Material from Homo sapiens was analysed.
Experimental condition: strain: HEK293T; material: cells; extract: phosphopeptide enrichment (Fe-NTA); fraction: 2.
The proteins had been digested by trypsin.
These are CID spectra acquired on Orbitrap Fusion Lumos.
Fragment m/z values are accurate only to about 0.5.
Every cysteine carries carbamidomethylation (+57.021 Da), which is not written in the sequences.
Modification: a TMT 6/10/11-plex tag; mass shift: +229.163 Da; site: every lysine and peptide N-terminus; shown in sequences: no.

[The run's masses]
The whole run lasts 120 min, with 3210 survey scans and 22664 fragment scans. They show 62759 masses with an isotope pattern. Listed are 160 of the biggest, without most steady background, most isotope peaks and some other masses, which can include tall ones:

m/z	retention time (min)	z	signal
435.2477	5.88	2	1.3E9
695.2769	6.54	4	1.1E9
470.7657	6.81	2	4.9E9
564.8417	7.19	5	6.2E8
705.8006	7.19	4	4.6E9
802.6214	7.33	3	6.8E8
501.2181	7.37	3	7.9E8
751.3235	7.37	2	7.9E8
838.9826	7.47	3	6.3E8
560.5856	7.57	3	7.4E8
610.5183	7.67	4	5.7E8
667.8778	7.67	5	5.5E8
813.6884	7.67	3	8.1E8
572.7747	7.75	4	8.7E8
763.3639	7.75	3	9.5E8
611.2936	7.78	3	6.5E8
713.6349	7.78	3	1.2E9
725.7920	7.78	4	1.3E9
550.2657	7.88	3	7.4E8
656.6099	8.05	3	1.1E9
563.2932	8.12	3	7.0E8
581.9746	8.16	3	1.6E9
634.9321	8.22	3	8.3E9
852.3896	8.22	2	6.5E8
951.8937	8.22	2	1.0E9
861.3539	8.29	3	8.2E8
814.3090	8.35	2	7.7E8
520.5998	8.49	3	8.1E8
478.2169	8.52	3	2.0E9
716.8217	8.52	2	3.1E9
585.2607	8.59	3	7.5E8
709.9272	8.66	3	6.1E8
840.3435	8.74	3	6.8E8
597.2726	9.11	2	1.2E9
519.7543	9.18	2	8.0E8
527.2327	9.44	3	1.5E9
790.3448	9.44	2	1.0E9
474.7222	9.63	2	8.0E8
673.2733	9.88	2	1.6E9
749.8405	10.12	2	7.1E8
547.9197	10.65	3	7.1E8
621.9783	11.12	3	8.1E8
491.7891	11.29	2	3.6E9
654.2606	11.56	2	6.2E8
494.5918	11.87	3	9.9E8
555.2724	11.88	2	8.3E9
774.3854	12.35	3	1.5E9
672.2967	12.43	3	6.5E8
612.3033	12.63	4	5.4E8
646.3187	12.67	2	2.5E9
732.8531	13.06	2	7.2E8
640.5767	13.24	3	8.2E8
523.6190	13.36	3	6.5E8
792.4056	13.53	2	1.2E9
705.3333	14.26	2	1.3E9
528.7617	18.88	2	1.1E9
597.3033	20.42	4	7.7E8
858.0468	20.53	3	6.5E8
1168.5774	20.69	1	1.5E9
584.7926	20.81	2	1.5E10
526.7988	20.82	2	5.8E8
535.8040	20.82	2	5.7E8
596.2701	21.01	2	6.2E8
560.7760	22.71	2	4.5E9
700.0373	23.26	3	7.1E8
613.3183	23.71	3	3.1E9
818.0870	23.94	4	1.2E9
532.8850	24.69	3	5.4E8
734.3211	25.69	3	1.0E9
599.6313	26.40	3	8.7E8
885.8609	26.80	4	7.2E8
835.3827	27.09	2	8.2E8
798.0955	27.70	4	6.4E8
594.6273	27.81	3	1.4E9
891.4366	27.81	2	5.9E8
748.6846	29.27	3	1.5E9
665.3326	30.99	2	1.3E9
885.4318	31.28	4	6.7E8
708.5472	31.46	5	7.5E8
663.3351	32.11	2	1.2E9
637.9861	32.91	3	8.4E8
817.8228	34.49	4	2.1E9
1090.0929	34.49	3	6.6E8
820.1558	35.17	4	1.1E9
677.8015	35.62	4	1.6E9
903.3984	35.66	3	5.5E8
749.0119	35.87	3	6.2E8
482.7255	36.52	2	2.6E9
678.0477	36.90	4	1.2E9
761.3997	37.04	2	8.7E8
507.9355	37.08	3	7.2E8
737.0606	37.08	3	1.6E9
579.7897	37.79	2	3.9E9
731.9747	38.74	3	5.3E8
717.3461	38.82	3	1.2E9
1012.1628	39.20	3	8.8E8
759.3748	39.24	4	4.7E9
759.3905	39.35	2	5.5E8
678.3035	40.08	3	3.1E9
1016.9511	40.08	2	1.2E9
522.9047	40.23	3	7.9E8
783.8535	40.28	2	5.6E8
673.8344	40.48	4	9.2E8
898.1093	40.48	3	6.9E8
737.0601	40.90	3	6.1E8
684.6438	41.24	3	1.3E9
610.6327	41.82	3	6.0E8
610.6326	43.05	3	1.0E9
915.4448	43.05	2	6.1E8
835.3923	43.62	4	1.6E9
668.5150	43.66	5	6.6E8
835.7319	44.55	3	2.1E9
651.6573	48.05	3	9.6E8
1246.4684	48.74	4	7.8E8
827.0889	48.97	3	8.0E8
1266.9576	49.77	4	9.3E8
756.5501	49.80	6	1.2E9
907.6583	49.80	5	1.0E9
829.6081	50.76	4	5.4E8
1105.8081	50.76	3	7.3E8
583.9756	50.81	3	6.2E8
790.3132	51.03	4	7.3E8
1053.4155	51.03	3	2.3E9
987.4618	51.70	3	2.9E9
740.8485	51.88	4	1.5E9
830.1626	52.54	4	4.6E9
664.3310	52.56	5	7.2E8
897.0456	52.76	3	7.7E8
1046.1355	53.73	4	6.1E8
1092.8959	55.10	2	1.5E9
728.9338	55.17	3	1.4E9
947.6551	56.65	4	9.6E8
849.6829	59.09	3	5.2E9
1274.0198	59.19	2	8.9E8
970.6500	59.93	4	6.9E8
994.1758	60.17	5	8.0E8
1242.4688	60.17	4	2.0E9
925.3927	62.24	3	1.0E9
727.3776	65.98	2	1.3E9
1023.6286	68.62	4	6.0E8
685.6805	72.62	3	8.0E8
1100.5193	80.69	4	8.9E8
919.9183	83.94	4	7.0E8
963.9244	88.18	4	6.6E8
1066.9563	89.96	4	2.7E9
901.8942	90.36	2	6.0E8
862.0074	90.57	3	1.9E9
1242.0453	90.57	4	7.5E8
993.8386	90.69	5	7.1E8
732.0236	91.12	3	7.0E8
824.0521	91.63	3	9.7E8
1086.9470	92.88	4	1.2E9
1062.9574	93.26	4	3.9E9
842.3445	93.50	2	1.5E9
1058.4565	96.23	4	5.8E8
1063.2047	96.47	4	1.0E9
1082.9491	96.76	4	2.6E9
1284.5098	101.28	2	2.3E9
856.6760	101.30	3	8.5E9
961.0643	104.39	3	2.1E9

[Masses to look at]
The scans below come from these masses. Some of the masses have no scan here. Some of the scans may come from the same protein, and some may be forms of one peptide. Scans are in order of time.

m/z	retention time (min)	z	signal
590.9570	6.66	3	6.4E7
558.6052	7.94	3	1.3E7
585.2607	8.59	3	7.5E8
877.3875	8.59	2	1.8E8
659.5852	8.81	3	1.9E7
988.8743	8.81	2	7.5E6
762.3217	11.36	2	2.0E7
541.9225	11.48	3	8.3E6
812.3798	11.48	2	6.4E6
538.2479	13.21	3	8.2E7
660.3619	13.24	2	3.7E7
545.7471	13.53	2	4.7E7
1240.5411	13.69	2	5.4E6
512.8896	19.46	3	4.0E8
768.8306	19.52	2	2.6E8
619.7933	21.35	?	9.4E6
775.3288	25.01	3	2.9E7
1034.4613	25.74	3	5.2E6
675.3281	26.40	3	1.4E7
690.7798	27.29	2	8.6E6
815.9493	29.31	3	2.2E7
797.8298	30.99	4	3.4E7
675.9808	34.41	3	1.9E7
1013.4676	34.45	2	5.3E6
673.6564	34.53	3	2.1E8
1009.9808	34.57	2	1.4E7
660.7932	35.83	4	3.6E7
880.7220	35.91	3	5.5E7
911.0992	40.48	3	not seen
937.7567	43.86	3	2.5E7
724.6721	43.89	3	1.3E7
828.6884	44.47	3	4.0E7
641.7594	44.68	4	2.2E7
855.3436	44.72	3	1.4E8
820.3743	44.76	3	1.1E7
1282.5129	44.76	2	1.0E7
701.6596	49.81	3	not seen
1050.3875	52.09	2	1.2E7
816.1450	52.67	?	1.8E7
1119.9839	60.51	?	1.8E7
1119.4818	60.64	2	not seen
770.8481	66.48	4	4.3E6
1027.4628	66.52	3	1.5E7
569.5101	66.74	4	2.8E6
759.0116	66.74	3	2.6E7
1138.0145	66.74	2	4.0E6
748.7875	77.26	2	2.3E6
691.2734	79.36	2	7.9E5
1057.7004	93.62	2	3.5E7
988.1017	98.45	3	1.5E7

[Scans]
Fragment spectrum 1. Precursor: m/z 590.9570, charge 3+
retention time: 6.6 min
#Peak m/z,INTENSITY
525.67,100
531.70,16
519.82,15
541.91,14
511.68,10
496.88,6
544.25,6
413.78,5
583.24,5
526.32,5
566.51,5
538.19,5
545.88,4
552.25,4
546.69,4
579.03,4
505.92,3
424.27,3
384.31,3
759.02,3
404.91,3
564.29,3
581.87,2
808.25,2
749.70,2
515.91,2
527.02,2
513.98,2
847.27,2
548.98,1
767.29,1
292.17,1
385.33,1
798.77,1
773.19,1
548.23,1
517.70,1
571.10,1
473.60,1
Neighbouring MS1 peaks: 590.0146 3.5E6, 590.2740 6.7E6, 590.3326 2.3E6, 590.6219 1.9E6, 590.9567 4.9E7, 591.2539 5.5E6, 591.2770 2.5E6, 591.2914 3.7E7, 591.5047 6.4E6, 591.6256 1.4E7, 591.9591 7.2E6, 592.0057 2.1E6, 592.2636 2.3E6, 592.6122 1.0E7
Proposed peptide: RQS[Phospho]PS[Phospho]PSTRPIR
Confidence in the match: more likely than not, 80%
Alternative assignments: RQS[Phospho]PSPS[Phospho]TRPIR [less likely, 5%]
From: Serine/arginine repetitive matrix protein 1 (SRRM1, Q8IYB3)
Peak identities, taking the likeliest candidate: 413.78 y7^2, 545.88 y9^2, 496.88 y9-H3PO4^2, 583.24 b3-H3PO4, 424.27 b5-H3PO4^2

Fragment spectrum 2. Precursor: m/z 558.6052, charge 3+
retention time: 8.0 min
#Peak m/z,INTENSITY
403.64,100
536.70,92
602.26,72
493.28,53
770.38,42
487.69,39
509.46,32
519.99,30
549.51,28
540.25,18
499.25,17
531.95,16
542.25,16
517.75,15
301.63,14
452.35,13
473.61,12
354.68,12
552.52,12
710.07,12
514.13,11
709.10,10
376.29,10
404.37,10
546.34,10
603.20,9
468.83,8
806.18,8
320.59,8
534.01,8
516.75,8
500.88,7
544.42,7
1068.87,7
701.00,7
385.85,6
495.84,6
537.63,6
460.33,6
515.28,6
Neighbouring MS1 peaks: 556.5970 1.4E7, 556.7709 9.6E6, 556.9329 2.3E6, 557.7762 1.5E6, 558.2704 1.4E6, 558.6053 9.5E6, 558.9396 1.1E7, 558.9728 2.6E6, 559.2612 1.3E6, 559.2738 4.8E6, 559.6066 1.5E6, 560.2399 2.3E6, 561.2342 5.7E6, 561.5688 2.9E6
Proposed peptide: SRS[Phospho]PS[Phospho]PAPEK
Confidence in the match: highly likely, 85%
Alternative assignments: S[Phospho]RSPS[Phospho]PAPEK [less likely, 15%]
From: Serine/arginine repetitive matrix protein 1 (SRRM1, Q8IYB3)
Peak identities, taking the likeliest candidate: 376.29 y1, 602.26 y3, 301.63 y3^2, 770.38 y5, 385.85 y5^2, 517.75 y7^2, 536.70 b7^2, 460.33 y6-H2O^2, 468.83 y7-H3PO4^2, 542.25 b3-H3PO4, 403.64 b5-H3PO4^2, 452.35 b6-H3PO4^2, 487.69 b7-H3PO4^2, 320.59 b3^2 or b4-H3PO4^2, 603.20 y3 13C

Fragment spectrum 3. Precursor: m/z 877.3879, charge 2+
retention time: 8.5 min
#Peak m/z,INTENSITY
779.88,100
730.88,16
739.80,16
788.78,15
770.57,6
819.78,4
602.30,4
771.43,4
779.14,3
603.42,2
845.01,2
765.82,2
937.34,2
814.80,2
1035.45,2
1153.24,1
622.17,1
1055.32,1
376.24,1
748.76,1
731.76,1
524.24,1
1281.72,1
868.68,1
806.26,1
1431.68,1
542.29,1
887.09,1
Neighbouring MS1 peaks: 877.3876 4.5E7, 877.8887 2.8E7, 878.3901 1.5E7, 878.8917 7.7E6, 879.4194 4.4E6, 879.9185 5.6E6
Against scan 2, the neutral mass is about 79.97 Da heavier. Recurring here: scan 2's y1, y3 and y5.
Proposed peptide: S[Phospho]RS[Phospho]PS[Phospho]PAPEK
Confidence in the match: highly likely, 85%
From: Serine/arginine repetitive matrix protein 1 (SRRM1, Q8IYB3)
Peak identities: 376.24 y1, 602.30 y3, 770.57 y5, 622.17 b3-H3PO4, 771.43 y5 13C

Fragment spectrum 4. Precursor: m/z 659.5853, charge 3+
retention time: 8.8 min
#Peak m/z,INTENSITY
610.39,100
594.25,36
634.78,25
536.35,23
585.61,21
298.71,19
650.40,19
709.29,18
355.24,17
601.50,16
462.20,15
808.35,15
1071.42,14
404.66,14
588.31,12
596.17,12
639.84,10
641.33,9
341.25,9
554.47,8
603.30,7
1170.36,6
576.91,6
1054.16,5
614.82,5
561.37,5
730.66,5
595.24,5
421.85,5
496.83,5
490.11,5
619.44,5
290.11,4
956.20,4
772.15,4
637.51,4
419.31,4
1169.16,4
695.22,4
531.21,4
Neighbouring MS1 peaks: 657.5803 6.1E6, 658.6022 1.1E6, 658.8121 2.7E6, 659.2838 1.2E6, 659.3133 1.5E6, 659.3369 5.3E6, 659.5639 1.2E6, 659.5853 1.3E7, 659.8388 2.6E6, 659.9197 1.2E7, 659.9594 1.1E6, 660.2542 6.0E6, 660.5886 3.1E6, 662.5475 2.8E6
Proposed peptide: HNDIVDS[Phospho]DS[Phospho]DAEDR
Confidence in the match: almost certain, 99%
From: Nucleolar protein 14 (NOP14, P78316)
Peak identities: 290.11 y2, 419.31 y3, 490.11 y4, 772.15 y6, 1054.16 y8, 1169.16 y9, 634.78 y10^2, 596.17 b3, 298.71 b3^2, 709.29 b4, 355.24 b4^2, 808.35 b5, 404.66 b5^2, 462.20 b6^2, 603.30 b8^2, 956.20 y8-H3PO4, 536.35 y9-H3PO4^2, 1170.36 y10-H3PO4, 496.83 b7-H3PO4^2, 554.47 b8-H3PO4^2, 594.25 b8-H2O^2, 637.51 b9-H3PO4^2, 695.22 b10-H3PO4^2, 730.66 b11-H3PO4^2, 585.61 y9^2 or y10-H3PO4^2

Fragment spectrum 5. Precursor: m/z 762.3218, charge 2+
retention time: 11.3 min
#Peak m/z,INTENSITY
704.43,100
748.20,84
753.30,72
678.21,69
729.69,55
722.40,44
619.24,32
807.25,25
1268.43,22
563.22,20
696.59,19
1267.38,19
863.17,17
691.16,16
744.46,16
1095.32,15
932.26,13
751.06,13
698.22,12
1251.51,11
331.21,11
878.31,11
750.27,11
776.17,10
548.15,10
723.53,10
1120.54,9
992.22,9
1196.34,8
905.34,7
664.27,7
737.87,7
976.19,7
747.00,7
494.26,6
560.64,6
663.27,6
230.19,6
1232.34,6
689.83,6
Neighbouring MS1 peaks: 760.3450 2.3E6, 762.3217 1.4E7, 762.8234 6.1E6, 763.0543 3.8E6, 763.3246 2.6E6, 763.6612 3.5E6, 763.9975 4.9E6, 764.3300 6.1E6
Proposed peptide: TYS[Phospho]DEANQMR
Confidence in the match: almost certain, 99%
From: Rab11 family-interacting protein 5 (RAB11FIP5, Q9BXF6)
Peak identities: 548.15 y4, 619.24 y5, 748.20 y6, 863.17 y7, 331.21 b1, 494.26 b2, 776.17 b4, 905.34 b5, 976.19 b6, 932.26 y8-H3PO4, 1095.32 y9-H3PO4, 563.22 b3-H3PO4, 678.21 b4-H3PO4, 807.25 b5-H3PO4, 878.31 b6-H3PO4, 992.22 b7-H3PO4, 1120.54 b8-H3PO4, 1251.51 b9-H3PO4, 753.30 precursor-H2O^2

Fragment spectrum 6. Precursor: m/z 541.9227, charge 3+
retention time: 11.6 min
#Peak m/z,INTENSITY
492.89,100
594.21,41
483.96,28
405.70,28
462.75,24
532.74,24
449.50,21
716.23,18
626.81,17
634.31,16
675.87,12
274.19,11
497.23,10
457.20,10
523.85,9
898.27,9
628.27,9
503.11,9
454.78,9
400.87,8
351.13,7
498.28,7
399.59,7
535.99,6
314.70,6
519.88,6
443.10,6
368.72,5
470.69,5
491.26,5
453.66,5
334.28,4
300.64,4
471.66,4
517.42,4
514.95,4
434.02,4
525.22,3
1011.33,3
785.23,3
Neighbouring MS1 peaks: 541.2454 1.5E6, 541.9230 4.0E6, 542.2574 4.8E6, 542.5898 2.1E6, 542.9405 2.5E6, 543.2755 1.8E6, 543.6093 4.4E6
Proposed peptide: SSSHLS[Phospho]PSEEVR
Confidence in the match: almost certain, 99%
From: Protein TASOR 2 (TASOR2, Q5VWN6)
Peak identities: 274.19 y2, 491.26 b3, 628.27 b4, 314.70 b4^2, 454.78 b6^2, 503.11 b7^2, 675.87 b10^2, 785.23 y7-H3PO4, 405.70 b6-H3PO4^2, 626.81 b10-H3PO4^2, 716.23 y6 or b11-H2O^2, 535.99 precursor-H2O^3

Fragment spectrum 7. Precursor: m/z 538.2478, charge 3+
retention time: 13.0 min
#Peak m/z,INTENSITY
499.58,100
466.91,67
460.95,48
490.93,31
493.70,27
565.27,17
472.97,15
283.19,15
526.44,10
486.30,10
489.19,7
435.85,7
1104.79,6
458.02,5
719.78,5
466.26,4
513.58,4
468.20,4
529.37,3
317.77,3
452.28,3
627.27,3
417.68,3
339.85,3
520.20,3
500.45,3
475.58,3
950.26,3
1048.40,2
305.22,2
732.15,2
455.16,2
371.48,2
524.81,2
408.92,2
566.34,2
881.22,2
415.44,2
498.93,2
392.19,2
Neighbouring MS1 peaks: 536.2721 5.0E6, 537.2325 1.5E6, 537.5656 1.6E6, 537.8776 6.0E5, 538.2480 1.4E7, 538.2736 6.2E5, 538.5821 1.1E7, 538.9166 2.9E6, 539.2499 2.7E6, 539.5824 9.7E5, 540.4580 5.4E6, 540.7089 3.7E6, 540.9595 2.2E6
Proposed peptide: APQTS[Phospho]SS[Phospho]PPPVR
Confidence in the match: about even, 60%
Alternative assignments: APQTSS[Phospho]S[Phospho]PPPVR [less likely, 25%]; APQT[Phospho]SSS[Phospho]PPPVR [less likely, 15%]
From: Serine/arginine repetitive matrix protein 1 (SRRM1, Q8IYB3)
Peak identities, taking the likeliest candidate: 468.20 y4, 565.27 y5, 283.19 y5^2, 732.15 y6, 493.70 y8^2, 526.44 b3, 627.27 b4, 881.22 b6, 1048.40 b7, 719.78 b11^2, 317.77 y6-H3PO4^2, 950.26 b7-H3PO4, 475.58 b7-H3PO4^2, 566.34 y5 13C

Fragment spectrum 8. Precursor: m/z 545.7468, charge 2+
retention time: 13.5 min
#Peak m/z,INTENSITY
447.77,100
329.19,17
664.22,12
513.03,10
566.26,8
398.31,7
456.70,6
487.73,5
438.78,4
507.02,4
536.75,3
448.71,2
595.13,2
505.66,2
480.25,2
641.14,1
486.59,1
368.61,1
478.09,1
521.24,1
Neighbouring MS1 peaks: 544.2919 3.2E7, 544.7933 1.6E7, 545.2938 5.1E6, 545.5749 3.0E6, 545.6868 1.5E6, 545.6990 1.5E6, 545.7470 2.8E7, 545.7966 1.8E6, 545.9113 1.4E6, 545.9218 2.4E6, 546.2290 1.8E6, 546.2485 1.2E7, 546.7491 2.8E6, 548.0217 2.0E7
Proposed peptide: VS[Phospho]VS[Phospho]PGR
Confidence in the match: almost certain, 99%
From: Serine/arginine repetitive matrix protein 1 (SRRM1, Q8IYB3)
Peak identities: 329.19 b1 or y3, 664.22 y6-H3PO4 or b4-H3PO4, 536.75 precursor-H2O^2

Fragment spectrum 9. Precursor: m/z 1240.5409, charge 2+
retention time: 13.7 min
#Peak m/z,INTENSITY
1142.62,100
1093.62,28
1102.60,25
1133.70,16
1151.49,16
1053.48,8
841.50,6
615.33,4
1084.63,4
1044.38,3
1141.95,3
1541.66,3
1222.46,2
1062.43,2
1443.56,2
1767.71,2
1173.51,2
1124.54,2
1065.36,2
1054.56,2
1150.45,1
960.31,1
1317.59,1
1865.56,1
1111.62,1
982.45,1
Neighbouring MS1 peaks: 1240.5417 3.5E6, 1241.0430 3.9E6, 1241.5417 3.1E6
Proposed peptide: RVS[Phospho]S[Phospho]SRS[Phospho]VSGS[Phospho]PEPAAK
Confidence in the match: less likely, 15%
Alternative assignments: RVS[Phospho]S[Phospho]S[Phospho]RSVSGS[Phospho]PEPAAK [less likely, 15%]; RVS[Phospho]SS[Phospho]RS[Phospho]VSGS[Phospho]PEPAAK [less likely, 15%]; RVSS[Phospho]S[Phospho]RS[Phospho]VSGS[Phospho]PEPAAK [less likely, 15%]
From: Serine/arginine repetitive matrix protein 1 (SRRM1, Q8IYB3), if the peptide is right
Peak identities, taking the likeliest candidate: 615.33 y4, 841.50 y6, 1062.43 b6, 1865.56 b13, 1054.56 y9-H3PO4, 1044.38 b6-H2O, 1317.59 b9-H3PO4, 1541.66 b11-H3PO4, 1767.71 b13-H3PO4

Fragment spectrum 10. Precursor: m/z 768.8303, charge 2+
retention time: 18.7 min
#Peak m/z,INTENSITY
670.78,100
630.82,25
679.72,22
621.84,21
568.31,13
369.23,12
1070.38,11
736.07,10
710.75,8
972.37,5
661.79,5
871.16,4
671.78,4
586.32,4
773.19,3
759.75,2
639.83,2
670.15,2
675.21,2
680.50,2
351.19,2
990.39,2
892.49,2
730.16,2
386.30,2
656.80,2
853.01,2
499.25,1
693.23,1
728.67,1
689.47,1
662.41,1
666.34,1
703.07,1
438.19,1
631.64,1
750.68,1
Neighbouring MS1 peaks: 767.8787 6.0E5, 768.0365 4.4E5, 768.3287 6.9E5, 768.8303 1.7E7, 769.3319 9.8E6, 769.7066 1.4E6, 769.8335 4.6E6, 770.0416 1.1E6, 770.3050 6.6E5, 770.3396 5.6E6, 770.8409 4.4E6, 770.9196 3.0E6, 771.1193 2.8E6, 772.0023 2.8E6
Proposed peptide: RLS[Phospho]PS[Phospho]AS[Phospho]PPR
Confidence in the match: highly likely, 85%
From: Serine/arginine repetitive matrix protein 1 (SRRM1, Q8IYB3)
Peak identities: 369.23 y3, 871.16 y7, 351.19 y3-H2O, 438.19 y4-H3PO4, 773.19 y7-H3PO4, 568.31 b3-H3PO4, 1070.38 b7-H3PO4, 759.75 precursor-H2O^2

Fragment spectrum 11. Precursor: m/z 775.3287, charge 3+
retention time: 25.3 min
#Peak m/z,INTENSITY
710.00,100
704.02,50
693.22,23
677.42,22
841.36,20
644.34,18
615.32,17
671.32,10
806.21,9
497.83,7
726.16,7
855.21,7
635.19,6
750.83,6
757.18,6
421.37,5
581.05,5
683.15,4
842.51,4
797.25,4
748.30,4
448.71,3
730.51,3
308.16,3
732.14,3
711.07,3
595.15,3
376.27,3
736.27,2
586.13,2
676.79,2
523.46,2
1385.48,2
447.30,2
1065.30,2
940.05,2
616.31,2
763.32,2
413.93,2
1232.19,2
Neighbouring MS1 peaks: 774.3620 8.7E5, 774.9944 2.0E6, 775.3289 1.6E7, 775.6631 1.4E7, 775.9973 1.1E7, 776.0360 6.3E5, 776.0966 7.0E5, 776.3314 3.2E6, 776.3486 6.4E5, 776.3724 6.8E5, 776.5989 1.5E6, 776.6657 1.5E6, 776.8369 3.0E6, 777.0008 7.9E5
Proposed peptide: VS[Phospho]SSRS[Phospho]VS[Phospho]GS[Phospho]PEPAAK
Confidence in the match: less likely, 20%
Alternative assignments: VSS[Phospho]SRS[Phospho]VS[Phospho]GS[Phospho]PEPAAK [less likely, 20%]; VSSS[Phospho]RS[Phospho]VS[Phospho]GS[Phospho]PEPAAK [less likely, 15%]; VS[Phospho]SS[Phospho]RSVS[Phospho]GS[Phospho]PEPAAK [less likely, 15%]
From: Serine/arginine repetitive matrix protein 1 (SRRM1, Q8IYB3), if the peptide is right
Peak identities, taking the likeliest candidate: 376.27 y1, 447.30 y2, 615.32 y4, 308.16 y4^2, 841.36 y6, 421.37 y6^2, 448.71 b6-H3PO4^2, 497.83 b7-H3PO4^2, 1385.48 b10-H3PO4, 693.22 b10-H3PO4^2, 806.21 b12-H3PO4^2, 616.31 y4 13C, 842.51 y6 13C

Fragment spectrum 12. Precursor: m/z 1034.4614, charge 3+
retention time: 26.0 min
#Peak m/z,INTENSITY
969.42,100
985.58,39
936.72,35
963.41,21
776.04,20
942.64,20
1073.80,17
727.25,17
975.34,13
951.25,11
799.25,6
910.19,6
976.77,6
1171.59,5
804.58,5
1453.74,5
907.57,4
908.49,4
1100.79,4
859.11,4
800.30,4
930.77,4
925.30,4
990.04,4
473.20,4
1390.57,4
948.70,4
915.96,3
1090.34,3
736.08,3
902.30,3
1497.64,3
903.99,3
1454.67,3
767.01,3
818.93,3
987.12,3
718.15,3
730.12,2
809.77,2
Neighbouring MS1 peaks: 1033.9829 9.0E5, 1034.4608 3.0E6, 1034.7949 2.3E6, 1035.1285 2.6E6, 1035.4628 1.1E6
Proposed peptide: AKS[Phospho]PTPS[Phospho]PS[Phospho]PPRNS[Phospho]DQEGGGK
Confidence in the match: about even, 45%
Alternative assignments: AKSPT[Phospho]PS[Phospho]PS[Phospho]PPRNS[Phospho]DQEGGGK [less likely, 10%]; AKS[Phospho]PT[Phospho]PS[Phospho]PS[Phospho]PPRNSDQEGGGK [less likely, 5%]; AKS[Phospho]PT[Phospho]PSPS[Phospho]PPRNS[Phospho]DQEGGGK [less likely, 5%]
From: Serine/arginine repetitive matrix protein 1 (SRRM1, Q8IYB3), if the peptide is right
Peak identities, taking the likeliest candidate: 804.58 y6, 951.25 b12^2, 473.20 y3-NH3, 1100.79 b15-H3PO4^2, 776.04 y12^2 or b10-H3PO4^2, 942.64 y15-H3PO4^2 or b12-H2O^2

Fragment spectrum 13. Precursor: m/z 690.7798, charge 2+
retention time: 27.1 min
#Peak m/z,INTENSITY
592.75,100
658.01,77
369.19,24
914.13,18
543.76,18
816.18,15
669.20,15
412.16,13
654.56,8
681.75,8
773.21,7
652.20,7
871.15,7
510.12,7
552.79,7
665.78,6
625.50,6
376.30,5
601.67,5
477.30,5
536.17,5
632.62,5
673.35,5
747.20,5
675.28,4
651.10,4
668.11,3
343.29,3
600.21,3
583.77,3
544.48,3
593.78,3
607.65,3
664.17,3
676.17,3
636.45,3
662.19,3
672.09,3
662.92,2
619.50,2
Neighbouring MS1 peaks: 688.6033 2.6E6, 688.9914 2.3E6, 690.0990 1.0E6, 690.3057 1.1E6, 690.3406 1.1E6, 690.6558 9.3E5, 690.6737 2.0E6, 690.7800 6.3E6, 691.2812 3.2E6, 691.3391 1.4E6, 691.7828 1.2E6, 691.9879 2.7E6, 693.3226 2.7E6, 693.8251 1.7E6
Proposed peptide: LS[Phospho]PS[Phospho]AS[Phospho]PPR
Confidence in the match: almost certain, 99%
From: Serine/arginine repetitive matrix protein 1 (SRRM1, Q8IYB3)
Peak identities: 369.19 y3, 536.17 y4, 871.15 y7, 343.29 b1, 510.12 b2, 773.21 y7-H3PO4, 412.16 b2-H3PO4, 747.20 b5-H3PO4, 914.13 b6-H3PO4, 681.75 precursor-H2O^2

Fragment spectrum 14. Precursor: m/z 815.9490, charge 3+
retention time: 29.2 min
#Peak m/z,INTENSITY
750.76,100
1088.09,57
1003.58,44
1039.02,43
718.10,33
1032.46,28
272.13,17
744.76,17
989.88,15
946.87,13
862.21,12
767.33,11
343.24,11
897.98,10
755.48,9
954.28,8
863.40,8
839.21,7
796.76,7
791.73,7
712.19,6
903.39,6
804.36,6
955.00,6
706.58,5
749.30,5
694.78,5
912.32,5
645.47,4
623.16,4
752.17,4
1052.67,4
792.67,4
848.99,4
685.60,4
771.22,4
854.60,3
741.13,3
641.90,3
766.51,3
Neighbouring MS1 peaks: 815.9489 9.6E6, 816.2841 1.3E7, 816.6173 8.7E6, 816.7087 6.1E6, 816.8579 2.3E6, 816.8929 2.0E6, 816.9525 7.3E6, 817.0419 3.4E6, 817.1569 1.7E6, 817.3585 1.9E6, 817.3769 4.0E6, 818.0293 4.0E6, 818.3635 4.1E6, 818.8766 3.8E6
Proposed peptide: M[Oxidation]NEEIS[Phospho]S[Phospho]DS[Phospho]ESES[Phospho]LAPR
Confidence in the match: more likely than not, 75%
From: U3 small nucleolar RNA-interacting protein 2 (RRP9, O43818), if the peptide is right
Peak identities: 272.13 y2, 343.24 y3, 623.16 y5, 752.17 y6, 839.21 y7, 749.30 b4, 862.21 b5, 804.36 b10^2, 912.32 b12^2, 1088.09 b15^2, 755.48 b10-H3PO4^2, 903.39 b12-H2O^2, 946.87 b13-H3PO4^2, 1003.58 b14-H3PO4^2, 1039.02 b15-H3PO4^2

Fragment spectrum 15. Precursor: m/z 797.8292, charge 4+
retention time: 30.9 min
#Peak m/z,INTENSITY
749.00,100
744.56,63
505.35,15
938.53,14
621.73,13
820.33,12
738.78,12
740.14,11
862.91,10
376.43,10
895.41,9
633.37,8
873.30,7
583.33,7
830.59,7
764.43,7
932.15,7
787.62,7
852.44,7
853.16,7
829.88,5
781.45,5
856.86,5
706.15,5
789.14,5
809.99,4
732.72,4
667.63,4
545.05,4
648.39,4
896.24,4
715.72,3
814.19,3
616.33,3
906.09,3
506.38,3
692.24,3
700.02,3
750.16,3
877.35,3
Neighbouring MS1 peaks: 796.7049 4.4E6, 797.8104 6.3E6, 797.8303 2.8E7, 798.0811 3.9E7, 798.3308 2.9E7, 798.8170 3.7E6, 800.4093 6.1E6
Proposed peptide: GFEEEHKDS[Phospho]DDDS[Phospho]SDDEQEK
Confidence in the match: about even, 45%
Alternative assignments: GFEEEHKDS[Phospho]DDDSS[Phospho]DDEQEK [less likely, 35%]; GFEEEHKDSDDDS[Phospho]S[Phospho]DDEQEK [less likely, 20%]
From: Splicing factor 3B subunit 2 (SF3B2, Q13435)
Peak identities, taking the likeliest candidate: 376.43 y1, 505.35 y2, 633.37 y3, 877.35 y5, 744.56 y14^3, 692.24 b4, 856.86 b10^2, 895.41 b18^3, 938.53 b19^3, 820.33 b17-H3PO4^3, 862.91 b18-H3PO4^3, 506.38 y2 13C

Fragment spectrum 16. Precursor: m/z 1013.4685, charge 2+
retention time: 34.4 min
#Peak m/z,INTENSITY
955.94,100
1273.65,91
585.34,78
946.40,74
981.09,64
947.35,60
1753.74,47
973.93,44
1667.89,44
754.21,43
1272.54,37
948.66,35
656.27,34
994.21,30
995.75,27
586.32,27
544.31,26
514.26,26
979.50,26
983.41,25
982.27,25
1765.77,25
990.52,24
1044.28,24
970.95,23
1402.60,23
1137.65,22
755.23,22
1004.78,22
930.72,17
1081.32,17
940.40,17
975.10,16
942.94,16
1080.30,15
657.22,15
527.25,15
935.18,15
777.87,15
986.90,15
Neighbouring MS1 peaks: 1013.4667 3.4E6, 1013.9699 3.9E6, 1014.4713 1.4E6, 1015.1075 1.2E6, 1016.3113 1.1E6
Proposed peptide: S[Phospho]VEEPTQPGGTGLSDSR
Confidence in the match: highly likely, 90%
From: Kinesin light chain 2 (KLC2, Q9H0B6)
Peak identities: 946.40 y10, 1272.54 y13, 754.21 b4, 1080.30 b7, 527.25 b3-H3PO4, 656.27 b4-H3PO4, 1273.65 b10-H2O, 1753.74 b16-H3PO4, 657.22 b4-H3PO4 13C, 755.23 b4 13C

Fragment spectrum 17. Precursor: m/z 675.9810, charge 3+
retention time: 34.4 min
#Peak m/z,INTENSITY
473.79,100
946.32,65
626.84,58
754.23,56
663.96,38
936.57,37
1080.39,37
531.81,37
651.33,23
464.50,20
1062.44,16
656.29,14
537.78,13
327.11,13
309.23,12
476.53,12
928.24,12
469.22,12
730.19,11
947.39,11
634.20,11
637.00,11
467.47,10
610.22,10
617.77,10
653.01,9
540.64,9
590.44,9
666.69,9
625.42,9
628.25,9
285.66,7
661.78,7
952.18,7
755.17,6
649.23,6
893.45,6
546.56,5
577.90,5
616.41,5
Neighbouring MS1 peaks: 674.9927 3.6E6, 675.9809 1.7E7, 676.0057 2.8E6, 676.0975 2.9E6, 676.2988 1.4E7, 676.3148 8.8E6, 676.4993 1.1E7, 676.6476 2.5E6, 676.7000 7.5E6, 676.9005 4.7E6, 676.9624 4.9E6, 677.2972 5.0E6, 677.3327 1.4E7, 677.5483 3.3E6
The same neutral mass as scan 16, in a different charge state and at about the same time. The peaks in common include scan 16's b4, b7 and y10.
Proposed peptide: S[Phospho]VEEPTQPGGTGLSDSR
Confidence in the match: highly likely, 90%
From: Kinesin light chain 2 (KLC2, Q9H0B6)
Peak identities: 634.20 y6, 946.32 y10, 473.79 y10^2, 537.78 y11^2, 637.00 y13^2, 754.23 b4, 1080.39 b7, 617.77 b9^2, 656.29 b4-H3PO4, 1062.44 b7-H2O, 540.64 b7^2 or b8-H3PO4^2, 628.25 y13-NH3^2 or y13-H2O^2, 755.17 b4 13C, 947.39 y10 13C

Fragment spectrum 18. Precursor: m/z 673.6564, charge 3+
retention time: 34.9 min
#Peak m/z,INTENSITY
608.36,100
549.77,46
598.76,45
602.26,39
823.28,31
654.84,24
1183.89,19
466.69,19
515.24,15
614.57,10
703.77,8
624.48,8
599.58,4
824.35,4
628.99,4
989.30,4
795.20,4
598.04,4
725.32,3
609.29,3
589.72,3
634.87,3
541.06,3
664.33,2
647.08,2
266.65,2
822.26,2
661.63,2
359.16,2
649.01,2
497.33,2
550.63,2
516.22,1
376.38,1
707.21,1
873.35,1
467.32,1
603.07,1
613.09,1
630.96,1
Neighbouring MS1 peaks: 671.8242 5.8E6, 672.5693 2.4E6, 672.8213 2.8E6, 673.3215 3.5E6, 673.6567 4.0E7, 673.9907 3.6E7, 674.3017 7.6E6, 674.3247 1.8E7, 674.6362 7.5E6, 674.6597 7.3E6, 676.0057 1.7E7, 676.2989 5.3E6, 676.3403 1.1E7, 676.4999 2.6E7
Proposed peptide: ESS[Phospho]PIPS[Phospho]PTSDRK
Confidence in the match: highly likely, 85%
Alternative assignments: ES[Phospho]SPIPS[Phospho]PTSDRK [less likely, 10%]
From: Spectrin beta chain, non-erythrocytic 1 (SPTBN1, Q01082)
Peak identities, taking the likeliest candidate: 266.65 y2^2, 466.69 y6^2, 598.76 y8^2, 703.77 y10^2, 823.28 b5, 589.72 y8-H2O^2, 654.84 y10-H3PO4^2, 515.24 b3-H3PO4, 725.32 b5-H3PO4, 989.30 b7-H3PO4, 516.22 b3-H3PO4 13C, 824.35 b5 13C

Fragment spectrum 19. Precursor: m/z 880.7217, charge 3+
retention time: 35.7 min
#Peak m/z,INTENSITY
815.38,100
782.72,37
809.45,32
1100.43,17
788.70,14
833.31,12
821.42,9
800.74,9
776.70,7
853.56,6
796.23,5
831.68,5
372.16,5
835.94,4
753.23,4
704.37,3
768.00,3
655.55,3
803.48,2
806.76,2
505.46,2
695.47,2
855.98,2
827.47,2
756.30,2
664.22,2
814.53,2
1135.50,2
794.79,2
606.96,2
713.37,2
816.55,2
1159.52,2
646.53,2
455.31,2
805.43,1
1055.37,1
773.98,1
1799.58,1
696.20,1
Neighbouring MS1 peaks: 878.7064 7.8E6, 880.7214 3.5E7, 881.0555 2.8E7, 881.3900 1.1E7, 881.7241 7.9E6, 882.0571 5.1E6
Proposed peptide: RKPS[Phospho]TS[Phospho]DDSDS[Phospho]NFEK
Confidence in the match: less likely, 30%
Alternative assignments: RKPS[Phospho]TSDDS[Phospho]DS[Phospho]NFEK [less likely, 10%]; RKPS[Phospho]T[Phospho]SDDSDS[Phospho]NFEK [less likely, 10%]; RKPS[Phospho]TS[Phospho]DDS[Phospho]DSNFEK [less likely, 10%]
From: DNA topoisomerase 2-alpha (TOP2A, P11388), if the peptide is right
Peak identities, taking the likeliest candidate: 505.46 y2, 1135.50 y7, 372.16 b2^2, 753.23 b8^2, 1799.58 y13-H3PO4, 704.37 b8-H3PO4^2, 788.70 b9-NH3^2

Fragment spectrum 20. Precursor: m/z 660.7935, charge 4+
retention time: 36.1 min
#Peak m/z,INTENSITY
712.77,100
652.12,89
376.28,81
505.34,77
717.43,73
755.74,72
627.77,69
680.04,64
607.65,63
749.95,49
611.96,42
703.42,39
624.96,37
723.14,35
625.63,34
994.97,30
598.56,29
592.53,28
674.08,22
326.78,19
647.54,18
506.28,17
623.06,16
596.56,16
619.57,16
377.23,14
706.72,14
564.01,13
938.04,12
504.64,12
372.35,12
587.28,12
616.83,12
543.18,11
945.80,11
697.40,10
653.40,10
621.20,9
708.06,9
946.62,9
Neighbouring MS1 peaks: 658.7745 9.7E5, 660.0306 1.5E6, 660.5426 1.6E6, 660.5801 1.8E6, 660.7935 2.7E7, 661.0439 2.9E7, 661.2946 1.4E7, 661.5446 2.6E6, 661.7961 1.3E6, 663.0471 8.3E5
Proposed peptide: RKPS[Phospho]TSDDS[Phospho]DS[Phospho]NFEK
Confidence in the match: less likely, 30%
Alternative assignments: RKPSTS[Phospho]DDS[Phospho]DS[Phospho]NFEK [less likely, 20%]; RKPS[Phospho]TS[Phospho]DDS[Phospho]DSNFEK [less likely, 15%]; RKPST[Phospho]SDDS[Phospho]DS[Phospho]NFEK [less likely, 10%]
From: DNA topoisomerase 2-alpha (TOP2A, P11388), if the peptide is right
Peak identities, taking the likeliest candidate: 376.28 y1, 505.34 y2, 652.12 y3, 326.78 y3^2, 372.35 b2^2, 504.64 b4^2, 598.56 b6^2, 938.04 b11^2, 625.63 b11^3, 994.97 b12^2, 712.77 b13^3, 755.74 b14^3, 616.83 y8-H3PO4^2, 945.80 b12-H3PO4^2, 723.14 y9^2 or b14-H3PO4^3, 377.23 y1 13C, 506.28 y2 13C

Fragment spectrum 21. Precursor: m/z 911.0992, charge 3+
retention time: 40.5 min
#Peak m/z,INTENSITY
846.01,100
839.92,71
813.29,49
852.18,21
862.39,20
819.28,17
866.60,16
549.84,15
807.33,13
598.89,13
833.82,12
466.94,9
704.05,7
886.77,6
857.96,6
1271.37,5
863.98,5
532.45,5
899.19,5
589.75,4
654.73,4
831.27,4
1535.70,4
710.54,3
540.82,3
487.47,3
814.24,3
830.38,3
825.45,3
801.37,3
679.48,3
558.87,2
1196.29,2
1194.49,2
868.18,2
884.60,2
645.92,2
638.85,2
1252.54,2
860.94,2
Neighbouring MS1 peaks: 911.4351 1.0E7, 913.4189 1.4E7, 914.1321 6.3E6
Proposed peptide: TSS[Phospho]KESS[Phospho]PIPS[Phospho]PTSDRK
Confidence in the match: less likely, 15%
Alternative assignments: TS[Phospho]SKESS[Phospho]PIPS[Phospho]PTSDRK [less likely, 15%]; TSSKES[Phospho]S[Phospho]PIPS[Phospho]PTSDRK [less likely, 5%]
From: Spectrin beta chain, non-erythrocytic 1 (SPTBN1, Q01082), if the peptide is right
Peak identities, taking the likeliest candidate: 532.45 y2, 466.94 y6^2, 598.89 y8^2, 704.05 y10^2, 1535.70 b9, 549.84 y8-H3PO4^2, 589.75 y8-H2O^2

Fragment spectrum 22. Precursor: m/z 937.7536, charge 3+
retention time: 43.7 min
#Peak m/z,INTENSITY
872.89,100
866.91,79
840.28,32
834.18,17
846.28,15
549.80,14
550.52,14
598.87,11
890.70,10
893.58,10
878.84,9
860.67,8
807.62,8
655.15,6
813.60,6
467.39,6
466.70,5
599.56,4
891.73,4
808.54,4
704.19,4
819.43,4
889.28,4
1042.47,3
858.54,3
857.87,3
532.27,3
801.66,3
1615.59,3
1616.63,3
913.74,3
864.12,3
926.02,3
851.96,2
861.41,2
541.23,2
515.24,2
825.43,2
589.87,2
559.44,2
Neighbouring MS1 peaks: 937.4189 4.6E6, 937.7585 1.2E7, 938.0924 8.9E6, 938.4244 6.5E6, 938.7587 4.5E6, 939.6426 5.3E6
Proposed peptide: TS[Phospho]SKES[Phospho]S[Phospho]PIPS[Phospho]PTSDRK
Confidence in the match: less likely, 15%
Alternative assignments: TSS[Phospho]KES[Phospho]S[Phospho]PIPS[Phospho]PTSDRK [less likely, 15%]; TS[Phospho]S[Phospho]KESS[Phospho]PIPS[Phospho]PTSDRK [less likely, 15%]; T[Phospho]S[Phospho]SKESS[Phospho]PIPS[Phospho]PTSDRK [less likely, 5%]
From: Spectrin beta chain, non-erythrocytic 1 (SPTBN1, Q01082), if the peptide is right
Peak identities, taking the likeliest candidate: 532.27 y2, 466.70 y6^2, 550.52 y7^2, 598.87 y8^2, 704.19 y10^2, 1615.59 b9, 549.80 y8-H3PO4^2, 589.87 y8-H2O^2, 1616.63 b9 13C

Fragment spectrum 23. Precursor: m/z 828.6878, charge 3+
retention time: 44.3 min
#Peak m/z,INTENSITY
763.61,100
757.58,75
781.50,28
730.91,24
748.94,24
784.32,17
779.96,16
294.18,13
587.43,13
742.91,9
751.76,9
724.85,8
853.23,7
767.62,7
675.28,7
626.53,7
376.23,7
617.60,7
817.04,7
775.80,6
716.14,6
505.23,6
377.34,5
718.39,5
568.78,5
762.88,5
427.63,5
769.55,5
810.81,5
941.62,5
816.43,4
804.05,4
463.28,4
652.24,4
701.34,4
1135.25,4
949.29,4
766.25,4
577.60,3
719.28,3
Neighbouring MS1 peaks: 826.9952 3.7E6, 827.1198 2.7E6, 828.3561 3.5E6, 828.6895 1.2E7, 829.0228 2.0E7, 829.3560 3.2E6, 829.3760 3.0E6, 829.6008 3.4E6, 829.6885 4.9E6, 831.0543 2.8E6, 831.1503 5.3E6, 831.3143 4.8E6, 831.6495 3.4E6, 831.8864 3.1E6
Proposed peptide: KPS[Phospho]TS[Phospho]DDS[Phospho]DSNFEK
Confidence in the match: about even, 55%
Alternative assignments: KPS[Phospho]T[Phospho]SDDS[Phospho]DSNFEK [less likely, 25%]; KPS[Phospho]TS[Phospho]DDSDS[Phospho]NFEK [less likely, 10%]; KPST[Phospho]S[Phospho]DDS[Phospho]DSNFEK [less likely, 5%]
From: DNA topoisomerase 2-alpha (TOP2A, P11388)
Peak identities, taking the likeliest candidate: 376.23 y1, 505.23 y2, 652.24 y3, 766.25 y4, 853.23 y5, 1135.25 y7, 949.29 y13^2, 587.43 b1, 294.18 b1^2, 675.28 b7^2, 816.43 b9^2, 757.58 y10-H2O^2, 626.53 b7-H3PO4^2, 767.62 b9-H3PO4^2, 810.81 b10-H3PO4^2, 941.62 b12-H3PO4^2

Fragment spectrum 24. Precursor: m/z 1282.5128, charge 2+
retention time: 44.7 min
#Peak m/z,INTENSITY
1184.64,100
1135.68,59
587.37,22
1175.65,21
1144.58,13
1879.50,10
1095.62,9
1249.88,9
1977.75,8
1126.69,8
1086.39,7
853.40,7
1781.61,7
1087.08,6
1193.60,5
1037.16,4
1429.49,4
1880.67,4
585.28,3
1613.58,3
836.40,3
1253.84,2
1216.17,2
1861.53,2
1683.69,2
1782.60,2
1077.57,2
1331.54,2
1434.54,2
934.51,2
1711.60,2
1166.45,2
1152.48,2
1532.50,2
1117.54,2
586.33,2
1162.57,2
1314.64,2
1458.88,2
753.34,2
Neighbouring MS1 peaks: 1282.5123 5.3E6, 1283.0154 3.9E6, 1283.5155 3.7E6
Proposed peptide: KPS[Phospho]T[Phospho]S[Phospho]DDS[Phospho]DSNFEK
Confidence in the match: almost certain, 99%
From: DNA topoisomerase 2-alpha (TOP2A, P11388)
Peak identities: 853.40 y5, 1135.68 y7, 1977.75 y13, 587.37 b1, 1314.64 b6, 1429.49 b7, 1711.60 b9, 836.40 y5-NH3, 1117.54 y7-H2O, 1152.48 y8-H3PO4, 1434.54 y10-H3PO4, 1879.50 y13-H3PO4, 753.34 b3-H3PO4, 934.51 b4-H3PO4, 1331.54 b7-H3PO4, 1613.58 b9-H3PO4, 1781.61 b10-NH3, 1683.69 a9

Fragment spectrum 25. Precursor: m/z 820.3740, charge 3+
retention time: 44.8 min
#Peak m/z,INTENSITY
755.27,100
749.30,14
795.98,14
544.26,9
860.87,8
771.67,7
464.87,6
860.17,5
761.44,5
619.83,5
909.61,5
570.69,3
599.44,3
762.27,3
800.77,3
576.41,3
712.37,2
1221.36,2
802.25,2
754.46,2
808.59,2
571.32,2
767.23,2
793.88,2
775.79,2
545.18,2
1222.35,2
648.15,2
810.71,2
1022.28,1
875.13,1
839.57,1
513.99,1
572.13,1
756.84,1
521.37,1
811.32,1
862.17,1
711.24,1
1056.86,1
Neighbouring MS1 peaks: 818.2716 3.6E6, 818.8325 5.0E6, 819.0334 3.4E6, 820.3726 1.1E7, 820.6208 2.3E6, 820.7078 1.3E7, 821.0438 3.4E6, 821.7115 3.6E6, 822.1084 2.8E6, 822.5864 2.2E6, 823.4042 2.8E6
Proposed peptide: S[Phospho]AASREDLVGPEVGAS[Phospho]PQSGR
Confidence in the match: about even, 45%
Alternative assignments: SAAS[Phospho]REDLVGPEVGAS[Phospho]PQSGR [about even, 40%]
From: Ras-specific guanine nucleotide-releasing factor RalGPS2 (RALGPS2, Q86X27)
Peak identities, taking the likeliest candidate: 544.26 y5, 619.83 b9^2, 761.44 b12^2, 464.87 b7-H3PO4^2, 599.44 b10-H3PO4^2, 712.37 b12-H3PO4^2, 909.61 b16-H3PO4^2, 754.46 a5, 545.18 y5 13C

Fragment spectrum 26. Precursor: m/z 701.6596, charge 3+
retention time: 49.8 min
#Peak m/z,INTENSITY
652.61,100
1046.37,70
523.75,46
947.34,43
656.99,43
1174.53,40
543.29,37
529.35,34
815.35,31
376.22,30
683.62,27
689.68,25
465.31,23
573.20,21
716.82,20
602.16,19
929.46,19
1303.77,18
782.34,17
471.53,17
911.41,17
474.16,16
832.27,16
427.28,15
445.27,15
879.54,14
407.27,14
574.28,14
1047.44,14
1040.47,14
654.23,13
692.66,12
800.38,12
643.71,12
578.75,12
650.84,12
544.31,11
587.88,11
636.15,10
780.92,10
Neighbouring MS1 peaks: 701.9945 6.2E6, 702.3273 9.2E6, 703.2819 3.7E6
Proposed peptide: MNVEEDVQEEQS[Phospho]K
Confidence in the match: almost certain, 99%
From: Nucleolar protein 14 (NOP14, P78316)
Peak identities: 376.22 y1, 543.29 y2, 800.38 y4, 929.46 y5, 529.35 y6^2, 636.15 y8^2, 832.27 b5, 947.34 b6, 474.16 b6^2, 1046.37 b7, 523.75 b7^2, 1174.53 b8, 587.88 b8^2, 1303.77 b9, 652.61 b9^2, 716.82 b10^2, 780.92 b11^2, 445.27 y2-H3PO4, 573.20 y3-H3PO4, 654.23 y3-NH3, 782.34 y4-H2O, 911.41 y5-H2O, 465.31 y5^2 or b6-H2O^2, 578.75 y7^2 or b8-H2O^2, 544.31 y2 13C, 1047.44 b7 13C

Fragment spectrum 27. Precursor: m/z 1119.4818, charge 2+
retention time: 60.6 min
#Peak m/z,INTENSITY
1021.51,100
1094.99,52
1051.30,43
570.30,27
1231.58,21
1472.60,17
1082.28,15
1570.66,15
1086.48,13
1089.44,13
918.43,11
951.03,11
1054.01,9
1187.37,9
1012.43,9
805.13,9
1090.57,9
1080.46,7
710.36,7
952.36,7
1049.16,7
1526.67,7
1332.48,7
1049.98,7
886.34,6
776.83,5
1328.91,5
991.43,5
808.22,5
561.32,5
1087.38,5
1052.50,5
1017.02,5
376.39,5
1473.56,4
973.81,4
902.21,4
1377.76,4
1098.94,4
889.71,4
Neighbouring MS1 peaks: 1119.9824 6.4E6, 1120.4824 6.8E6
Proposed peptide: TDDEDFVPS[Phospho]DAS[Phospho]PPK
Confidence in the match: almost certain, 99%
From: DNA topoisomerase 2-alpha (TOP2A, P11388)
Peak identities: 376.39 y1, 570.30 y3, 808.22 y5, 1187.37 y8, 561.32 b3, 805.13 b5, 952.36 b6, 1051.30 b7, 710.36 y5-H3PO4, 1089.44 y8-H3PO4, 1332.48 b10-H3PO4, 1570.66 b12-H3PO4, 1052.50 b7 13C, 1090.57 y8-H3PO4 13C

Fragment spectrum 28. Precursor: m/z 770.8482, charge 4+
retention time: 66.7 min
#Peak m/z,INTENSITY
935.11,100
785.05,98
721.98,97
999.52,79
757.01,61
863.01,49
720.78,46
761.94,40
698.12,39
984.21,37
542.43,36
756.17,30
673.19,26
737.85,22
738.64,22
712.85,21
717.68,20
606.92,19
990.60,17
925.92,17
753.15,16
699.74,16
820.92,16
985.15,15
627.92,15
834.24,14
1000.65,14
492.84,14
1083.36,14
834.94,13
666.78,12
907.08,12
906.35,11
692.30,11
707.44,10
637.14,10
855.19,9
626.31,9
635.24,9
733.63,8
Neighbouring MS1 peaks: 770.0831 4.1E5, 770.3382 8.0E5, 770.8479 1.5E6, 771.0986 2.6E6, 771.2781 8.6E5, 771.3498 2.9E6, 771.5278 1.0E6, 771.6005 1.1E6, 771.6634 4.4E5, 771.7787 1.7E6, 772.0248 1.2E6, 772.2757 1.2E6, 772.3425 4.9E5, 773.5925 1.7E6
Proposed peptide: S[Phospho]GGDGGDEVEGSGVGAGEGETVQHFPLAR
Confidence in the match: highly likely, 90%
From: Zinc finger and BTB domain-containing protein 10 (ZBTB10, Q96DT7)
Peak identities: 627.92 y11^2, 720.78 y13^2, 785.05 y15^2, 863.01 y17^2, 906.35 y18^2, 935.11 y19^2, 999.52 y20^2, 666.78 y20^3, 626.31 b4, 855.19 b7, 984.21 b8, 1083.36 b9, 820.92 b16^2, 985.15 b8 13C

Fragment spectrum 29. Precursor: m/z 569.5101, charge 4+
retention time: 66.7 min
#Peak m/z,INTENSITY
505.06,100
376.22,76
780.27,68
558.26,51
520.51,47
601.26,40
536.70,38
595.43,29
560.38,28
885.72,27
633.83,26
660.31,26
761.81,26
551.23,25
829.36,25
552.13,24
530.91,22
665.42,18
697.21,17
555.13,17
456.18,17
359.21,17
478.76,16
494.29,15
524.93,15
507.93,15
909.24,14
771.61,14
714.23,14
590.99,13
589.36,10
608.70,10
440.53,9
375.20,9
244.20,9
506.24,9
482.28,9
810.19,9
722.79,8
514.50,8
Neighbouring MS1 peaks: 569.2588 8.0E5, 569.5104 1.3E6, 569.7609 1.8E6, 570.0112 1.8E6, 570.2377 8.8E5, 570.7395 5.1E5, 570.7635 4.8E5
Proposed peptide: ETES[Phospho]EAEDNLDDLEK
Confidence in the match: highly likely, 90%
Alternative assignments: ET[Phospho]ESEAEDNLDDLEK [less likely, 10%]
From: Serine/arginine repetitive matrix protein 1 (SRRM1, Q8IYB3)
Peak identities, taking the likeliest candidate: 376.22 y1, 505.06 y2, 660.31 y9^2, 359.21 b1, 589.36 b3, 714.23 b10^2, 829.36 b12^2, 494.29 b7-H3PO4^2, 608.70 b9-H3PO4^2, 665.42 b10-H3PO4^2, 722.79 b11-H3PO4^2, 780.27 b12-H3PO4^2, 506.24 y2 13C

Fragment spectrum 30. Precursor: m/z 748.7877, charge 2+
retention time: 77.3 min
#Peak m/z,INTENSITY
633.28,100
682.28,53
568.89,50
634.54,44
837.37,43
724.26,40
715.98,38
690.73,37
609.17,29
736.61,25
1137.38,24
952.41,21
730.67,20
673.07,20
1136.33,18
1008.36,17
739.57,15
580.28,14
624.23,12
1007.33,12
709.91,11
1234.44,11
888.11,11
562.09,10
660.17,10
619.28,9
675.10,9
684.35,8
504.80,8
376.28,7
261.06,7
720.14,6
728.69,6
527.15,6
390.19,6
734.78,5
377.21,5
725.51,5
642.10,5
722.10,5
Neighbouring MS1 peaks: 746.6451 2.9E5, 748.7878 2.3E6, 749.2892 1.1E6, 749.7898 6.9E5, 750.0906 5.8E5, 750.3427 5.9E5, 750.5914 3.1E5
Proposed peptide: FTMDLDS[Phospho]DED
Confidence in the match: almost certain, 99%
From: DNA topoisomerase 2-alpha (TOP2A, P11388)
Peak identities: 660.17 y5, 888.11 y7, 377.21 b1, 609.17 b3, 724.26 b4, 837.37 b5, 952.41 b6, 1234.44 b8, 527.15 y4-H2O, 562.09 y5-H3PO4, 642.10 y5-H2O, 675.10 y6-H3PO4, 1136.33 b8-H3PO4, 739.57 precursor-H2O^2

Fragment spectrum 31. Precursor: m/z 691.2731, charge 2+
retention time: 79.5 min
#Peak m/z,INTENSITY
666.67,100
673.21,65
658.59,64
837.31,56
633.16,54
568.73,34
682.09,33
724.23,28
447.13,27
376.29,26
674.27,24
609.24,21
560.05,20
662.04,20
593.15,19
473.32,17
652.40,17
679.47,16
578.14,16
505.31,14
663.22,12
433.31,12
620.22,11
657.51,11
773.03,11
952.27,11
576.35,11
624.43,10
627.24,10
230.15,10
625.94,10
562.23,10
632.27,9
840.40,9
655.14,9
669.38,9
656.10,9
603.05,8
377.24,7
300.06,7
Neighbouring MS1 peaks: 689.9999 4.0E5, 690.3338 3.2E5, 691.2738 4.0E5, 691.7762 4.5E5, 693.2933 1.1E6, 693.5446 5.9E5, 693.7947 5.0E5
Relative to scan 30, this peptide measures about 115.03 Da lighter. The peaks in common include that scan's b3, b4, b5 and b6. Moved by the same mass: scan 30's y7 to 773.03 (y6 here).
Proposed peptide: FTMDLDS[Phospho]DE
Confidence in the match: almost certain, 99%
From: DNA topoisomerase 2-alpha (TOP2A, P11388)
Peak identities: 773.03 y6, 609.24 b3, 724.23 b4, 837.31 b5, 952.27 b6, 560.05 y5-H3PO4, 682.09 precursor-H2O^2

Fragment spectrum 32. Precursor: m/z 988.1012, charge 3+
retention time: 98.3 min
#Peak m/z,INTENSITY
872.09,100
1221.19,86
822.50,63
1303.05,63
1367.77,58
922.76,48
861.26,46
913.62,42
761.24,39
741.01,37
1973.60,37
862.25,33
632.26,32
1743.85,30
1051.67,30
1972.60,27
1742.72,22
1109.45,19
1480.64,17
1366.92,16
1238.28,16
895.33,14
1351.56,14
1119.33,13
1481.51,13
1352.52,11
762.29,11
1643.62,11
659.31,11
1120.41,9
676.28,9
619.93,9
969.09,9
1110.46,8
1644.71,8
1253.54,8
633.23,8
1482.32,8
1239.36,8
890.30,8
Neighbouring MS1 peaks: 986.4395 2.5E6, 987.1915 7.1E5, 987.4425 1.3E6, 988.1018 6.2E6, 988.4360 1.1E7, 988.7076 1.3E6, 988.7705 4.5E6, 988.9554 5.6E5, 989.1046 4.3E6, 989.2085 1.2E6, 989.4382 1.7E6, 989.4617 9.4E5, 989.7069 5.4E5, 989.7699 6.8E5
Proposed peptide: GSDS[Phospho]PAADVEIEYVTEEPEIYEPN
Confidence in the match: more likely than not, 75%
Alternative assignments: GS[Phospho]DSPAADVEIEYVTEEPEIYEPN [less likely, 10%]
From: Splicing factor 3B subunit 2 (SF3B2, Q13435)
Peak identities, taking the likeliest candidate: 861.26 y7, 1119.33 y9, 895.33 b7, 1109.45 b9, 619.93 b10^2, 1351.56 b11, 676.28 b11^2, 1480.64 b12, 741.01 b12^2, 1643.62 b13, 822.50 b13^2, 1742.72 b14, 872.09 b14^2, 922.76 b15^2, 1051.67 b17^2, 1221.19 b20^2, 1303.05 b21^2, 913.62 b15-H2O^2, 1253.54 b11-H3PO4 or b21-H3PO4^2, 1366.92 b22^2 or b23-H3PO4^2, 1110.46 b9 13C, 1120.41 y9 13C, 1352.52 b11 13C, 1481.51 b12 13C

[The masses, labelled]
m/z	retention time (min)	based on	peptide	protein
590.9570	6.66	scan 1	RQS[Phospho]PS[Phospho]PSTRPIR (site uncertain)	SRRM1
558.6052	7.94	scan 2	SRS[Phospho]PS[Phospho]PAPEK (site uncertain)	SRRM1
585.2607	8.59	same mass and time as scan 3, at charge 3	S[Phospho]RS[Phospho]PS[Phospho]PAPEK	SRRM1
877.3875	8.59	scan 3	S[Phospho]RS[Phospho]PS[Phospho]PAPEK	SRRM1
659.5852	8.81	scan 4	HNDIVDS[Phospho]DS[Phospho]DAEDR	NOP14
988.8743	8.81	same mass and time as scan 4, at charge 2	HNDIVDS[Phospho]DS[Phospho]DAEDR	NOP14
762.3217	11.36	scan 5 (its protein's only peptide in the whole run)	TYS[Phospho]DEANQMR	RAB11FIP5 (rests on one peptide)
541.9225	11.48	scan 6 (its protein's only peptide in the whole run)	SSSHLS[Phospho]PSEEVR	TASOR2 (rests on one peptide)
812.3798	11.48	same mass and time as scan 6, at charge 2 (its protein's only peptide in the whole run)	SSSHLS[Phospho]PSEEVR	TASOR2 (rests on one peptide)
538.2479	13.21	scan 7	APQTS[Phospho]SS[Phospho]PPPVR (site uncertain)	SRRM1
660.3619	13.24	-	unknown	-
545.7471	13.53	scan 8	VS[Phospho]VS[Phospho]PGR	SRRM1
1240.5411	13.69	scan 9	RVS[Phospho]S[Phospho]SRS[Phospho]VSGS[Phospho]PEPAAK (only a guess)	SRRM1, if the peptide is right
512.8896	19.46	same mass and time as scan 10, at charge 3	RLS[Phospho]PS[Phospho]AS[Phospho]PPR	SRRM1
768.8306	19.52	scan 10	RLS[Phospho]PS[Phospho]AS[Phospho]PPR	SRRM1
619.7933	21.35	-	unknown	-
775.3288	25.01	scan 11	VS[Phospho]SSRS[Phospho]VS[Phospho]GS[Phospho]PEPAAK (only a guess)	SRRM1, if the peptide is right
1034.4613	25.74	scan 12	AKS[Phospho]PTPS[Phospho]PS[Phospho]PPRNS[Phospho]DQEGGGK (only a guess)	SRRM1, if the peptide is right
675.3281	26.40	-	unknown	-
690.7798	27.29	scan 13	LS[Phospho]PS[Phospho]AS[Phospho]PPR	SRRM1
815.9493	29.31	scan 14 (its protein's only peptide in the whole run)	M[Oxidation]NEEIS[Phospho]S[Phospho]DS[Phospho]ESES[Phospho]LAPR (uncertain)	RRP9, if the peptide is right (rests on one peptide)
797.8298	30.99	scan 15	GFEEEHKDS[Phospho]DDDS[Phospho]SDDEQEK (site uncertain)	SF3B2
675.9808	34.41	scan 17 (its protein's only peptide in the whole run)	S[Phospho]VEEPTQPGGTGLSDSR	KLC2 (rests on one peptide)
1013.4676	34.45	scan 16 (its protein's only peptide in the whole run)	S[Phospho]VEEPTQPGGTGLSDSR	KLC2 (rests on one peptide)
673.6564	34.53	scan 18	ESS[Phospho]PIPS[Phospho]PTSDRK (site uncertain)	SPTBN1
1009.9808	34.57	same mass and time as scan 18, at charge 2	ESS[Phospho]PIPS[Phospho]PTSDRK (site uncertain)	SPTBN1
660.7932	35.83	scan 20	RKPS[Phospho]TSDDS[Phospho]DS[Phospho]NFEK (only a guess)	TOP2A, if the peptide is right
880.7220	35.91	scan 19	RKPS[Phospho]TS[Phospho]DDSDS[Phospho]NFEK (only a guess)	TOP2A, if the peptide is right
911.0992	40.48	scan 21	TSS[Phospho]KESS[Phospho]PIPS[Phospho]PTSDRK (only a guess)	SPTBN1, if the peptide is right
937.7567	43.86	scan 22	TS[Phospho]SKES[Phospho]S[Phospho]PIPS[Phospho]PTSDRK (only a guess)	SPTBN1, if the peptide is right
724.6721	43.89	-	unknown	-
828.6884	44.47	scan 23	KPS[Phospho]TS[Phospho]DDS[Phospho]DSNFEK (site uncertain)	TOP2A
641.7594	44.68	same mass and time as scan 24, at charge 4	KPS[Phospho]T[Phospho]S[Phospho]DDS[Phospho]DSNFEK	TOP2A
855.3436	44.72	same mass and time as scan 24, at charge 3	KPS[Phospho]T[Phospho]S[Phospho]DDS[Phospho]DSNFEK	TOP2A
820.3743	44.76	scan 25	S[Phospho]AASREDLVGPEVGAS[Phospho]PQSGR (site uncertain)	RALGPS2
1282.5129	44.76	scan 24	KPS[Phospho]T[Phospho]S[Phospho]DDS[Phospho]DSNFEK	TOP2A
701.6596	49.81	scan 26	MNVEEDVQEEQS[Phospho]K	NOP14
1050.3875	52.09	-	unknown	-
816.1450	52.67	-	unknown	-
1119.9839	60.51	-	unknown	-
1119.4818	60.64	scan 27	TDDEDFVPS[Phospho]DAS[Phospho]PPK	TOP2A
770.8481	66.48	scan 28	S[Phospho]GGDGGDEVEGSGVGAGEGETVQHFPLAR	ZBTB10
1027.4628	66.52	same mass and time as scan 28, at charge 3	S[Phospho]GGDGGDEVEGSGVGAGEGETVQHFPLAR	ZBTB10
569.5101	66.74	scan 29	ETES[Phospho]EAEDNLDDLEK (site uncertain)	SRRM1
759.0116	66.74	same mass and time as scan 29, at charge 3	ETES[Phospho]EAEDNLDDLEK (site uncertain)	SRRM1
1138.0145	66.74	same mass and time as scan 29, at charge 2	ETES[Phospho]EAEDNLDDLEK (site uncertain)	SRRM1
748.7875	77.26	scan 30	FTMDLDS[Phospho]DED	TOP2A
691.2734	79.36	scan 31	FTMDLDS[Phospho]DE	TOP2A
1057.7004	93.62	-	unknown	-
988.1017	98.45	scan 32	GSDS[Phospho]PAADVEIEYVTEEPEIYEPN (site uncertain)	SF3B2

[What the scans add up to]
- Scans 1, 2, 3, 7, 8, 10, 13 and 29: 7 peptides of Serine/arginine repetitive matrix protein 1 (SRRM1, Q8IYB3). These scans cover residues 207-216, 387-396, 428-434, 690-701, 711-722 and 871-885 of its 904 residues. Scans 9, 11 and 12 may belong here too.
- Scans 4 and 26: 2 peptides of Nucleolar protein 14 (NOP14, P78316). These scans cover residues 140-153 and 338-350 of its 857 residues.
- Scans 15 and 32: 2 peptides of Splicing factor 3B subunit 2 (SF3B2, Q13435). These scans cover residues 359-382 and 423-442 of its 895 residues.
- Scans 23, 24, 27, 30 and 31: 4 peptides of DNA topoisomerase 2-alpha (TOP2A, P11388). These scans cover residues 1326-1335, 1343-1357 and 1467-1480 of its 1531 residues. Scans 19 and 20 may belong here too.